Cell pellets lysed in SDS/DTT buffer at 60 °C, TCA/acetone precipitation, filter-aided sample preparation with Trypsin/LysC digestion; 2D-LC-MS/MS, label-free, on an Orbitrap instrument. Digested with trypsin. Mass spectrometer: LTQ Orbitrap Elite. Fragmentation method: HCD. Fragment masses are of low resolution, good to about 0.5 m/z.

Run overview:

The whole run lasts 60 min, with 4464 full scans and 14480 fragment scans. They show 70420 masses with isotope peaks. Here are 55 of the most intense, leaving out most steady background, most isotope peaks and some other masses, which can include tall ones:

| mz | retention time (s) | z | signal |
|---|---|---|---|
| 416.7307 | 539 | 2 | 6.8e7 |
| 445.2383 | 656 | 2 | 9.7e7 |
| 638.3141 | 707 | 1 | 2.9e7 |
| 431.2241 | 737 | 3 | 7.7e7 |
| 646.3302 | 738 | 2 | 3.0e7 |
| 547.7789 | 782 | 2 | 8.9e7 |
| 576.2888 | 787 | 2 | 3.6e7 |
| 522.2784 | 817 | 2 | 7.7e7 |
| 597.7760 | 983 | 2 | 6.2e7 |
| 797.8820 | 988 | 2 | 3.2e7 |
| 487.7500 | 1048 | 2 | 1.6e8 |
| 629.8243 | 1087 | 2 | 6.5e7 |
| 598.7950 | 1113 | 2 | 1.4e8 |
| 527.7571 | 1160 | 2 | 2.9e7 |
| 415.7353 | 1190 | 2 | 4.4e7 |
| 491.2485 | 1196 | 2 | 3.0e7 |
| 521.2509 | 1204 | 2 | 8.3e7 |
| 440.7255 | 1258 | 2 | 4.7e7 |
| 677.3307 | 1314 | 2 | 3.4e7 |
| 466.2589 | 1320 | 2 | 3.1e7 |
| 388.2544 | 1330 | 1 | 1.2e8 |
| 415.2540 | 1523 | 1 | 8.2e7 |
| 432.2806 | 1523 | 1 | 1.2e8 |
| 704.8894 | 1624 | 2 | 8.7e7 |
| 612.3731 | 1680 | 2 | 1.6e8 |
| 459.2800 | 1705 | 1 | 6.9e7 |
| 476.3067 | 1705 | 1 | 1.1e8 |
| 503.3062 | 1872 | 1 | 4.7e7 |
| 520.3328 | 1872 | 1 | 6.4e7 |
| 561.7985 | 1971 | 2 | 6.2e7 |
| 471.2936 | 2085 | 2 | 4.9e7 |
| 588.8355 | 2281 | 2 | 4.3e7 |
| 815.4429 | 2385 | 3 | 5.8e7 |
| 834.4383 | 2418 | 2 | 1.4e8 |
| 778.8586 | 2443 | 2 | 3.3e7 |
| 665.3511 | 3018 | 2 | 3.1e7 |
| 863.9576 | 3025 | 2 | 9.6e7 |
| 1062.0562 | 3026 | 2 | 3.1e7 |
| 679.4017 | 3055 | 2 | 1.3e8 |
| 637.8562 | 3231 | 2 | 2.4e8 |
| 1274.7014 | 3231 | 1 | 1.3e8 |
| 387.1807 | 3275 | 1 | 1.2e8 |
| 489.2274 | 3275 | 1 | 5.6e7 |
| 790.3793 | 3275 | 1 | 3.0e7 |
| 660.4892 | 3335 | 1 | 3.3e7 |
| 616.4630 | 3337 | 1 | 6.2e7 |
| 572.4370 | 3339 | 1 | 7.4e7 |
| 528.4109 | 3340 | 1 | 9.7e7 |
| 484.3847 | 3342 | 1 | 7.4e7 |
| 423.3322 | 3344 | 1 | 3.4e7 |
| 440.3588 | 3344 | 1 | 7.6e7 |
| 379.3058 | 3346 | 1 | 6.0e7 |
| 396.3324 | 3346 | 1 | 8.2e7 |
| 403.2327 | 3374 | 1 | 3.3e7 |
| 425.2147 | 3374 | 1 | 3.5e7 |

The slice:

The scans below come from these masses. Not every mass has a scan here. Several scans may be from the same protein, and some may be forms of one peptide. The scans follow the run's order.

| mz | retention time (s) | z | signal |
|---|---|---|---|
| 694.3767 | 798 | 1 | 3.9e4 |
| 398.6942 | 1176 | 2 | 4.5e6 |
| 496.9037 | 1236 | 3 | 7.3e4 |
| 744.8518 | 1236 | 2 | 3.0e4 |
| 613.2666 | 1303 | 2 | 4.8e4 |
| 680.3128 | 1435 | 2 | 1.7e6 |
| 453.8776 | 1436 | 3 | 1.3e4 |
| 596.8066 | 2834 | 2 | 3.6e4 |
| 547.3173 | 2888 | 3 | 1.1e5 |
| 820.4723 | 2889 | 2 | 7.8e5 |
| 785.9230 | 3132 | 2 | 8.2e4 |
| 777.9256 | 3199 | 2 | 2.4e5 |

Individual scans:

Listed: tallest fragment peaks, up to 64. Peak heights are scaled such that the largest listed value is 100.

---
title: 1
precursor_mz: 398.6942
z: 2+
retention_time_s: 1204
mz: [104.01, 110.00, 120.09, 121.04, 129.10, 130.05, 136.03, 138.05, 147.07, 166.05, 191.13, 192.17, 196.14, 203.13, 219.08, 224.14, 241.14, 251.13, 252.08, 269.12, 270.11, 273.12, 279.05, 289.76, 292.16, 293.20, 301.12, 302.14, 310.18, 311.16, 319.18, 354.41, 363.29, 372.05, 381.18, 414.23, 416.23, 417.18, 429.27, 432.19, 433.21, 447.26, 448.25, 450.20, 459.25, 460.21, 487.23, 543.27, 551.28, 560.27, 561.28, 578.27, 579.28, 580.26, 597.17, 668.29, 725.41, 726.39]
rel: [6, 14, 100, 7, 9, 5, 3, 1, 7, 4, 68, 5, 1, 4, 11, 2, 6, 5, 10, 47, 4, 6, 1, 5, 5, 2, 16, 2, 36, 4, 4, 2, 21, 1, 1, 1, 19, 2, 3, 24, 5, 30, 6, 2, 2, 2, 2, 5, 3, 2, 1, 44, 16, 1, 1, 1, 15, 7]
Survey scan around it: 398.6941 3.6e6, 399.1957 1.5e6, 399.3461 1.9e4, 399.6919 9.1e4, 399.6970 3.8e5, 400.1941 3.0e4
Fragment ions: none
Rank 1: unidentified

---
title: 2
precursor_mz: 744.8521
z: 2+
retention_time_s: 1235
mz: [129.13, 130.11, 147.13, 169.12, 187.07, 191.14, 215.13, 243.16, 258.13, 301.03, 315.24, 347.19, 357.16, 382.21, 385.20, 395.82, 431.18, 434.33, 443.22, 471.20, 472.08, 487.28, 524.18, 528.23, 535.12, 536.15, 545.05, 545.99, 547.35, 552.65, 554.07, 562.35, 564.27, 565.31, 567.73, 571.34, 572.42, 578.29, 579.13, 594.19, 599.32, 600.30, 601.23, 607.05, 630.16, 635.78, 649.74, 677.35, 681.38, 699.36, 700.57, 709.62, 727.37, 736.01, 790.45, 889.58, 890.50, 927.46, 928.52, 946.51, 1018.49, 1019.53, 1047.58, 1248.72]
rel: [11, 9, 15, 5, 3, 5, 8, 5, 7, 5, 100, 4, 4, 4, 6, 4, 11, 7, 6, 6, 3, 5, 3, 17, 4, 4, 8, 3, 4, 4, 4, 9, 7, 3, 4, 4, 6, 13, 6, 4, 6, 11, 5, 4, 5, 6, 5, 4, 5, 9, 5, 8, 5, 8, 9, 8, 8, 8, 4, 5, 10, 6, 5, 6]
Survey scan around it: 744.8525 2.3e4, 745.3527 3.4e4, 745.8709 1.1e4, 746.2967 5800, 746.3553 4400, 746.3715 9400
Fragment ions: y1 +K = 147.13; y3 +AE = 347.19; y4 +S = 434.33; y5 +Q = 562.35; y6 +D = 677.35; y7 +L = 790.45; y7++ = 395.82; y8 +V = 889.58; y9 +Q[+0.9840] = 1018.49; y10++ +H = 578.29; b4 = 471.20; b5 +Q[+0.9840] = 600.30; b6 +V = 699.36; b8 +LD = 927.46; b9++ +Q = 528.23; y1-H2O = 129.13; y2-H2O = 258.13; b6-H2O = 681.38; a2 = 191.14; a4 = 443.22; precursor-H2O++ = 736.01; b5 13C = 601.23; b8 13C = 928.52; y9 13C = 1019.53
Rank 1: AFDHQ[+0.9840]VLDQSAEK, 98%
From: Small ribosomal subunit protein uS10 (rpsJ, B8I7X8)

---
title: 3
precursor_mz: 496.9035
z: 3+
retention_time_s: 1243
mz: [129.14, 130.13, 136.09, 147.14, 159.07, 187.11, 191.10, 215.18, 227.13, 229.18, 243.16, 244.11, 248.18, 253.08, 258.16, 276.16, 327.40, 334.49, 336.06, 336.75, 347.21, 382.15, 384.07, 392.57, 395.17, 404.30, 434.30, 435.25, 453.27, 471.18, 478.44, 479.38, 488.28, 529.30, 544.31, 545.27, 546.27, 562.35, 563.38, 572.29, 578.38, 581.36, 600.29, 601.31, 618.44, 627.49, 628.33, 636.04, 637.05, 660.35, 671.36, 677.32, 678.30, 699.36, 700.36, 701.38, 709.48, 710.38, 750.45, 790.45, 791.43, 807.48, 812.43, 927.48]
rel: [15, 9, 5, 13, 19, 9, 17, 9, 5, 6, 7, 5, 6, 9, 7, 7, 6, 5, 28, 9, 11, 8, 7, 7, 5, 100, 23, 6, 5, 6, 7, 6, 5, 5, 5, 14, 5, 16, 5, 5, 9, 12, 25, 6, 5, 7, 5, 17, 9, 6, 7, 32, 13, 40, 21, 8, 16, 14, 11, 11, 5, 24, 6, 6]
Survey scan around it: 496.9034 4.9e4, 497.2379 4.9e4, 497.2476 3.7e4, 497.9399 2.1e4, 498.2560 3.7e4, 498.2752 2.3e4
The same neutral mass as scan 2, at another charge and at about the same time. Recurring here: that scan's b8, y1, y3, y4, y5, y6, y7 and y10++.
Fragment ions: y1 +K = 147.14; y2 +E = 276.16; y3 +A = 347.21; y4 +S = 434.30; y5 +Q = 562.35; y6 +D = 677.32; y7 +L = 790.45; y10++ +HQ[+0.9840]V = 578.38; y11++ +D = 636.04; y12++ +F = 709.48; b4 = 471.18; b5 +Q[+0.9840] = 600.29; b6 +V = 699.36; b7 +L = 812.43; b8 +D = 927.48; y1-H2O = 129.14; y2-H2O = 258.16; y5-H2O = 544.31; y5-NH3 = 545.27; y6-NH3 = 660.35; b4-H2O = 453.27; a2 = 191.10; y4 13C = 435.25; y5-NH3 13C = 546.27; y5 13C = 563.38; b5 13C = 601.31; y6 13C = 678.30; b6 13C = 700.36; y7 13C = 791.43
Rank 1: AFDHQ[+0.9840]VLDQSAEK, 99%
From: Small ribosomal subunit protein uS10 (rpsJ, B8I7X8)

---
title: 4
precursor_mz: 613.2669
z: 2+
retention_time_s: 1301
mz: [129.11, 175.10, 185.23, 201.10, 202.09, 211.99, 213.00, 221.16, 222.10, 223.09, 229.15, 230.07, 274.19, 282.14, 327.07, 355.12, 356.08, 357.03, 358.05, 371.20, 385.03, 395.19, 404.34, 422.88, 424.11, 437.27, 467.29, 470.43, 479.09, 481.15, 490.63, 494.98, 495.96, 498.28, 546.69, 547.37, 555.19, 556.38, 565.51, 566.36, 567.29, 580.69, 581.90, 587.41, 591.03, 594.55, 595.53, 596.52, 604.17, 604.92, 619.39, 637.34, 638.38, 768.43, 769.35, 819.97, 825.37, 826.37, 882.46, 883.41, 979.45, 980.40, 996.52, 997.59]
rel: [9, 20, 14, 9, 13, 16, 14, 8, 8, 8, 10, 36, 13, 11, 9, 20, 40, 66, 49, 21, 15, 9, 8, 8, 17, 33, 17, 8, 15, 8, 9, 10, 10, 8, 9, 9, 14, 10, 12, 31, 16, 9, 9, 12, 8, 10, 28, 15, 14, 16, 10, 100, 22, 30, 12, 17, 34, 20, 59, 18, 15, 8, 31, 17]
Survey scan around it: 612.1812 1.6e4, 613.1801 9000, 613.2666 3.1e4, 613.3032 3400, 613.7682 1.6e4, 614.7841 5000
Fragment ions: y1 +R = 175.10; y2 +V = 274.19; y3 +Y = 437.27; y4 +E = 566.36; y5 +A = 637.34; y6 +M = 768.43; y7 +G = 825.37; y8 +G = 882.46; y9 +N = 996.52; b2 +DN = 230.07; y9-NH3 = 979.45; b2-H2O = 211.99; b3-NH3 = 327.07; a2 = 202.09; precursor-H2O++ = 604.17; y5 13C = 638.38; y6 13C = 769.35; y7 13C = 826.37; y8 13C = 883.41; y9-NH3 13C = 980.40; y9 13C = 997.59
Rank 1: DNNGGMAEYVR, 99%
From: Alcohol dehydrogenase GroES domain protein (Ccel_3224, B8I0V8)

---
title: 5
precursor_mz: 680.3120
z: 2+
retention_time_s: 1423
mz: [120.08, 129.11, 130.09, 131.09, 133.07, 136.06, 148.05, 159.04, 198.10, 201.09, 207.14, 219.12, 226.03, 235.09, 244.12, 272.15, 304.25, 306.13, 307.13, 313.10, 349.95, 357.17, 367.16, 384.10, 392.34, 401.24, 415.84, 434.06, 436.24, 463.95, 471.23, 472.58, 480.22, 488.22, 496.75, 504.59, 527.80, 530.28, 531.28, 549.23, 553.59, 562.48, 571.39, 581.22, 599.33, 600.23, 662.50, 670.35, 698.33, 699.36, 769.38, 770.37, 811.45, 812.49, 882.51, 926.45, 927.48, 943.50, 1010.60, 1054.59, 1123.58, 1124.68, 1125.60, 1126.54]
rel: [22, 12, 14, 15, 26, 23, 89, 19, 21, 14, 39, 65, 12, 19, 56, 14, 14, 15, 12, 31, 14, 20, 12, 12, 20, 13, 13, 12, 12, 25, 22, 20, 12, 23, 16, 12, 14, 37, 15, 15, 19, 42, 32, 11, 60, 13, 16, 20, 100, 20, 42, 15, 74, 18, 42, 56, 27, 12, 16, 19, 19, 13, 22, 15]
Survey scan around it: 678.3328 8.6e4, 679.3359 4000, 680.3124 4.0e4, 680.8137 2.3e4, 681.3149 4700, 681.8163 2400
Fragment ions: y1 +E = 148.05; y4 +QSA = 434.06; y5 +D = 549.23; b4 = 471.23; b5 +Q = 599.33; b6 +V = 698.33; b7 +L = 811.45; b8 +D = 926.45; b9 +Q = 1054.59; y1-H2O = 130.09; b5-H2O = 581.22; b10-H2O = 1123.58; a6 = 670.35; b2-H2O or y2-H2O = 201.09; y2 or b2 = 219.12; y3 or a3 = 306.13; y10++ or b10++ = 571.39; imm. F = 120.08; b5 13C = 600.23; b6 13C = 699.36; b7 13C = 812.49; b8 13C = 927.48; b10-H2O 13C = 1124.68
Rank 1: AFDHQVLDQSAE, 99%
From: Small ribosomal subunit protein uS10 (rpsJ, B8I7X8)

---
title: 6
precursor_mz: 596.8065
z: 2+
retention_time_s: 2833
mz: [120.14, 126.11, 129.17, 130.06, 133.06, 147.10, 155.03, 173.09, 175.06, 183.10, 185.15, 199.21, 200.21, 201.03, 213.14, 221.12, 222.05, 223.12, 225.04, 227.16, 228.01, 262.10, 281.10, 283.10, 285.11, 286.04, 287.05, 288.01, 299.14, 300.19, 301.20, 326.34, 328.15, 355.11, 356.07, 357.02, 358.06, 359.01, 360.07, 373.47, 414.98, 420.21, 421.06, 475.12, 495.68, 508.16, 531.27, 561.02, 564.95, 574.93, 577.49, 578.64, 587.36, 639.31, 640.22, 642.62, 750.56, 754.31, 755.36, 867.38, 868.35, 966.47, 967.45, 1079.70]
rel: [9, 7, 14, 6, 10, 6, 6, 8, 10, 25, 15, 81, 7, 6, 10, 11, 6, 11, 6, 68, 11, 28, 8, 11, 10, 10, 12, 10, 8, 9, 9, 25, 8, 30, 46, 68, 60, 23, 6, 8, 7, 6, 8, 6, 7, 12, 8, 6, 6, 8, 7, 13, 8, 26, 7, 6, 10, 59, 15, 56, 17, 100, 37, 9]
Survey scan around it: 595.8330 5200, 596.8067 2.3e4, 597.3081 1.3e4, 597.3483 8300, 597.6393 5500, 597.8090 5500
Fragment ions: y1 +R = 175.06; y2 +S = 262.10; y4 +MD = 508.16; y5 +M = 639.31; y6 +D = 754.31; y7 +L = 867.38; y8 +V = 966.47; b2 +LI = 227.16; b3 +V = 326.34; y9-H2O++ = 531.27; a2 = 199.21; y5 13C = 640.22; y6 13C = 755.36; y7 13C = 868.35; y8 13C = 967.45
Rank 1: LIVLDMMDSR, 99%
From: Alcohol dehydrogenase GroES domain protein (Ccel_3224, B8I0V8)

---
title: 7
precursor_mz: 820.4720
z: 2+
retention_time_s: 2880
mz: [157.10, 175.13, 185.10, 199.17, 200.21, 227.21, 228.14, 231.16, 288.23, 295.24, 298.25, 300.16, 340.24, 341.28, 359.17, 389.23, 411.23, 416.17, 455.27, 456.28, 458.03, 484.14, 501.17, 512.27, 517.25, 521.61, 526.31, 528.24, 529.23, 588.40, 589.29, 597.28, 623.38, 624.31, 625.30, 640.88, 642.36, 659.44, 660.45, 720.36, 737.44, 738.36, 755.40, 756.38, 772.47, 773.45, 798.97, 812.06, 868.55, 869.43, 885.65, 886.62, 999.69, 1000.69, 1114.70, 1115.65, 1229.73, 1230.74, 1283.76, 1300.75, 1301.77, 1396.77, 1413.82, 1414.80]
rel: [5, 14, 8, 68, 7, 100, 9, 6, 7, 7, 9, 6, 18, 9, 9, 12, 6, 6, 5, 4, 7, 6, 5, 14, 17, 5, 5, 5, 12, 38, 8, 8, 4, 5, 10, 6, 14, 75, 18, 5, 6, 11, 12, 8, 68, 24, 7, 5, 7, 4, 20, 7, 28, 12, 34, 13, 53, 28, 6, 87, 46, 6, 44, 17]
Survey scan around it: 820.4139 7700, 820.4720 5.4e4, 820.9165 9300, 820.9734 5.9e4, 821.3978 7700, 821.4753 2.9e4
Fragment ions: y1 +R = 175.13; y2 +L = 288.23; y3 +T = 389.23; y4 +Q = 517.25; y5 +A = 588.40; y6 +A = 659.44; y7 +L = 772.47; y8 +L = 885.65; y9 +N = 999.69; y10 +D = 1114.70; y11 +D = 1229.73; y12 +A = 1300.75; y13 +I = 1413.82; b2 +IL = 227.21; b3 +I = 340.24; b4 +A = 411.23; b5 +D = 526.31; b7 +DN = 755.40; y1-H2O = 157.10; y6-NH3 = 642.36; y12-NH3 = 1283.76; y13-NH3 = 1396.77; b6-H2O = 623.38; b7-H2O = 737.44; b7-NH3 = 738.36; a2 = 199.17; y5 13C = 589.29; y6 13C = 660.45; b7 13C = 756.38; y7 13C = 773.45; y8 13C = 886.62; y9 13C = 1000.69; y10 13C = 1115.65; y11 13C = 1230.74; y12 13C = 1301.77; y13 13C = 1414.80
Rank 1: ILIADDNLLAAQTLR, 99%
From: Stage 0 sporulation protein A homolog (Ccel_2425, B8I5L9)

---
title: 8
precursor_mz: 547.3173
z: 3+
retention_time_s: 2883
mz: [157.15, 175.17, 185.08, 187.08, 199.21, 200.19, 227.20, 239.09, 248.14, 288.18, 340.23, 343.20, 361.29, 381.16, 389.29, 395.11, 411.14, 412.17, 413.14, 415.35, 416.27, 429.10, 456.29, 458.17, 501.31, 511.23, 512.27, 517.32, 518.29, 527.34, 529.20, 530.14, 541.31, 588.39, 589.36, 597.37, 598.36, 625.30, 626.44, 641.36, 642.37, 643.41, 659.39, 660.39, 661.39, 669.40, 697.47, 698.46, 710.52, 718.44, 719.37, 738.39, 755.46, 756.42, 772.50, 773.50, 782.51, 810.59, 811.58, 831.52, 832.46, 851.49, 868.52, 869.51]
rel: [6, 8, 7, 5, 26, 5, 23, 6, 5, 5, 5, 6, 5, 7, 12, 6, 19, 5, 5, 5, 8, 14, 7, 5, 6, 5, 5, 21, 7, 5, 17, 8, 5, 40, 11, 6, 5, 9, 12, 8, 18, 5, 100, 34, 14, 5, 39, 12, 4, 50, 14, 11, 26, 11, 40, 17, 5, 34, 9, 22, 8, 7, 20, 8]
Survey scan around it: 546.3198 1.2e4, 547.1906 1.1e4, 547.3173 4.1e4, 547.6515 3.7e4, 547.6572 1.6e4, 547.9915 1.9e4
Same neutral mass as scan 7, at another charge and at about the same time. Recurring here: scan 7's b7, y1, y2, y3, y4, y5, y6 and y7.
Fragment ions: y1 +R = 175.17; y2 +L = 288.18; y3 +T = 389.29; y4 +Q = 517.32; y5 +A = 588.39; y6 +A = 659.39; y7 +L = 772.50; b2 +IL = 227.20; b3 +I = 340.23; b7 = 755.46; b8 +L = 868.52; b12++ = 626.44; y1-H2O = 157.15; b7-NH3 = 738.39; b8-NH3 = 851.49; a2 = 199.21; y4 13C = 518.29; y5 13C = 589.36; y6 13C = 660.39; b7 13C = 756.42; y7 13C = 773.50; b8 13C = 869.51
Rank 1: ILIADDNLLAAQTLR, 99%
From: Stage 0 sporulation protein A homolog (Ccel_2425, B8I5L9)

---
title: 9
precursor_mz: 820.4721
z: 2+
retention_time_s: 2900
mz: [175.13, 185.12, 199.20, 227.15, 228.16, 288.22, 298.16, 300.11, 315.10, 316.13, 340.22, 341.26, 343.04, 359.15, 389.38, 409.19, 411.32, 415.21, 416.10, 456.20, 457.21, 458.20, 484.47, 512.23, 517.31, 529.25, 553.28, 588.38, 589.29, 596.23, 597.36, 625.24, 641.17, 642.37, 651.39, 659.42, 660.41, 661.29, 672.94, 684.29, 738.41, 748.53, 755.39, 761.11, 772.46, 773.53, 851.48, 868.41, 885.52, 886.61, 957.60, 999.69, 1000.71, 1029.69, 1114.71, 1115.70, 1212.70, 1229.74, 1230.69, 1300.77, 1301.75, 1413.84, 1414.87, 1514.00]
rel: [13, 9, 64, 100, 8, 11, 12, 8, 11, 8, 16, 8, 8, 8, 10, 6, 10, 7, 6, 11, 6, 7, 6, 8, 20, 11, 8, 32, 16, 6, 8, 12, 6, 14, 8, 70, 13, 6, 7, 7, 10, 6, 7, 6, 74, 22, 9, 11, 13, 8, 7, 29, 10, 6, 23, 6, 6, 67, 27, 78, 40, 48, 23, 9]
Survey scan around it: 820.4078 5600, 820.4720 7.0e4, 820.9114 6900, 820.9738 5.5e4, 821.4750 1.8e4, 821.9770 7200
Same precursor as scan 7 and at about the same time. Shared peaks include that scan's y6, y7, y8, y9, y10, y11, y12 and y13.
Fragment ions: y1 +R = 175.13; y2 +L = 288.22; y3 +T = 389.38; y4 +Q = 517.31; y5 +A = 588.38; y6 +A = 659.42; y7 +L = 772.46; y8 +L = 885.52; y9 +N = 999.69; y10 +D = 1114.71; y11 +D = 1229.74; y12 +A = 1300.77; y13 +I = 1413.84; b2 +IL = 227.15; b3 +I = 340.22; b4 +A = 411.32; b7 +DDN = 755.39; b8 +L = 868.41; y6-NH3 = 642.37; y11-NH3 = 1212.70; b7-NH3 = 738.41; b8-NH3 = 851.48; a2 = 199.20; y5 13C = 589.29; y6 13C = 660.41; y7 13C = 773.53; y8 13C = 886.61; y9 13C = 1000.71; y10 13C = 1115.70; y11 13C = 1230.69; y12 13C = 1301.75; y13 13C = 1414.87
Rank 1: ILIADDNLLAAQTLR, 99%
From: Stage 0 sporulation protein A homolog (Ccel_2425, B8I5L9)

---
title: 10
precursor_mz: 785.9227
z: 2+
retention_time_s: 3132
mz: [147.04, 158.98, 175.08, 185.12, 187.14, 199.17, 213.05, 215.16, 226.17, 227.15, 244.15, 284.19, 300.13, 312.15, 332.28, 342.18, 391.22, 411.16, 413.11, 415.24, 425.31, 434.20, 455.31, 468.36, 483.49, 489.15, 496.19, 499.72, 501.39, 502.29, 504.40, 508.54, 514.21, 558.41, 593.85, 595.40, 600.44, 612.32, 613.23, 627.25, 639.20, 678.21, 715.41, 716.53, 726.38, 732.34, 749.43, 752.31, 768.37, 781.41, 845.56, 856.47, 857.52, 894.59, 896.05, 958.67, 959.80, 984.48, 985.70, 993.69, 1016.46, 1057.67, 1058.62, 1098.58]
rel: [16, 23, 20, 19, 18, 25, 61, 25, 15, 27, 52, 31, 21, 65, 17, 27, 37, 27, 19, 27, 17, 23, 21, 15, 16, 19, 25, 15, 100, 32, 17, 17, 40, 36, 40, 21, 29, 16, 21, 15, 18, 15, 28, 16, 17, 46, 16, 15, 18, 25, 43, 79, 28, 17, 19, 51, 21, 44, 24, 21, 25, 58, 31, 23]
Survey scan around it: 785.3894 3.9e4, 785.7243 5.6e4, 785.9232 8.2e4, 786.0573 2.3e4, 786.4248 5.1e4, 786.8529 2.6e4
Fragment ions: y1 +K = 147.04; y2 +P = 244.15; y3 +M[+15.9949] = 391.22; y4 +I = 504.40; y6 +DI = 732.34; y7 +L = 845.56; y8 +L = 958.67; y9 +V = 1057.67; b3 +DSP = 300.13; b4 +D = 415.24; b5 +V = 514.21; b6 +V = 613.23; b7 +L = 726.38; y2-H2O = 226.17; y2-NH3 = 227.15; y6-NH3 = 715.41; b2-H2O = 185.12; b5-H2O = 496.19; b6-H2O = 595.40; a2 = 175.08; y6-NH3 13C = 716.53; y8 13C = 959.80; y9 13C = 1058.62
Rank 1: DSPDVVLLDIIM[+15.9949]PK, 99%
From: Stage 0 sporulation protein A homolog (Ccel_2425, B8I5L9)

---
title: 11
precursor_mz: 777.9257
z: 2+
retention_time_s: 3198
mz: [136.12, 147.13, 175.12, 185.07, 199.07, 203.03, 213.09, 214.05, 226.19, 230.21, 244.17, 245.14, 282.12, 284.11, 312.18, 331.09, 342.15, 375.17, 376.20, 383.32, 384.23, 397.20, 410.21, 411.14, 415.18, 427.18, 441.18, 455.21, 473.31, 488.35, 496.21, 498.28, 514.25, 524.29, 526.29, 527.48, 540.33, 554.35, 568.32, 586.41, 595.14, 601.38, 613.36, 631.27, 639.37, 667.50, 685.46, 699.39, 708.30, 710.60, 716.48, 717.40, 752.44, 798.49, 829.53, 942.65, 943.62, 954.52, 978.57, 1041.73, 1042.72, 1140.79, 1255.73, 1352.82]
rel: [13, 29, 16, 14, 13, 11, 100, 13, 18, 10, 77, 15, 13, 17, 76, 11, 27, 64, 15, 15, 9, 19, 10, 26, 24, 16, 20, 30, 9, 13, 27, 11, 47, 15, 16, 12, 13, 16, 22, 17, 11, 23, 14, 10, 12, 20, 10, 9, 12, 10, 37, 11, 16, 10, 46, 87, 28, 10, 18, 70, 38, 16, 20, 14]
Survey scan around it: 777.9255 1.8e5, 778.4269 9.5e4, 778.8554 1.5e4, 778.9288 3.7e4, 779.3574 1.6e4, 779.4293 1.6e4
Relative to scan 10, this peptide measures about 15.99 Da lighter. Recurring here: that scan's b4, b5, b6, y1 and y2. Shifted by that mass: that scan's y3 to 375.17, y4 to 488.35, y6 to 716.48, y7 to 829.53, y8 to 942.65.
Fragment ions: y1 +K = 147.13; y2 +P = 244.17; y3 +M = 375.17; y4 +I = 488.35; y5 +I = 601.38; y6 +D = 716.48; y7 +L = 829.53; y8 +L = 942.65; y9 +V = 1041.73; y10 +V = 1140.79; y11 +D = 1255.73; y12 +P = 1352.82; b2 +DS = 203.03; b4 +PD = 415.18; b5 +V = 514.25; b6 +V = 613.36; b9 +LLD = 954.52; y2-H2O = 226.19; y6-NH3 = 699.39; b2-H2O = 185.07; b3-H2O = 282.12; b4-H2O = 397.20; b5-H2O = 496.21; b7-H2O = 708.30; a2 = 175.12; y3 13C = 376.20; y6 13C = 717.40; y8 13C = 943.62; y9 13C = 1042.72
Rank 1: DSPDVVLLDIIMPK, 99%
From: Stage 0 sporulation protein A homolog (Ccel_2425, B8I5L9)

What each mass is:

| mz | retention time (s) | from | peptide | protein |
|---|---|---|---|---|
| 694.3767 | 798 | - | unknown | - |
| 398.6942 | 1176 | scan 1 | unknown | - |
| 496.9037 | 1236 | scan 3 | AFDHQ[+0.9840]VLDQSAEK | rpsJ |
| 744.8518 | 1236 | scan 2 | AFDHQ[+0.9840]VLDQSAEK | rpsJ |
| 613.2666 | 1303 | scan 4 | DNNGGMAEYVR | Alcohol dehydrogenase GroES domain protein (B8I0V8) |
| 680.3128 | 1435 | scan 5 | AFDHQVLDQSAE | rpsJ |
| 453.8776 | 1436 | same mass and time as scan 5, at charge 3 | AFDHQVLDQSAE | rpsJ |
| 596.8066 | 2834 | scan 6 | LIVLDMMDSR | Alcohol dehydrogenase GroES domain protein (B8I0V8) |
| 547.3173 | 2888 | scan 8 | ILIADDNLLAAQTLR | Stage 0 sporulation protein A homolog (B8I5L9) |
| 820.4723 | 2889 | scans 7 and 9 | ILIADDNLLAAQTLR | Stage 0 sporulation protein A homolog (B8I5L9) |
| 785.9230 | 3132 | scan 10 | DSPDVVLLDIIM[+15.9949]PK | Stage 0 sporulation protein A homolog (B8I5L9) |
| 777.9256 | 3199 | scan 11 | DSPDVVLLDIIMPK | Stage 0 sporulation protein A homolog (B8I5L9) |

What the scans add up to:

- Scans 2, 3 and 5: 2 peptides of Small ribosomal subunit protein uS10 (rpsJ, B8I7X8). These scans cover residues 13-25 of its 103 residues.
- Scans 4 and 6: 2 peptides of Alcohol dehydrogenase GroES domain protein (Ccel_3224, B8I0V8). These scans cover residues 130-140 and 207-216 of its 357 residues.
- Scans 7, 8, 9, 10 and 11: 2 peptides of Stage 0 sporulation protein A homolog (Ccel_2425, B8I5L9). These scans cover residues 6-20 and 48-61 of its 251 residues.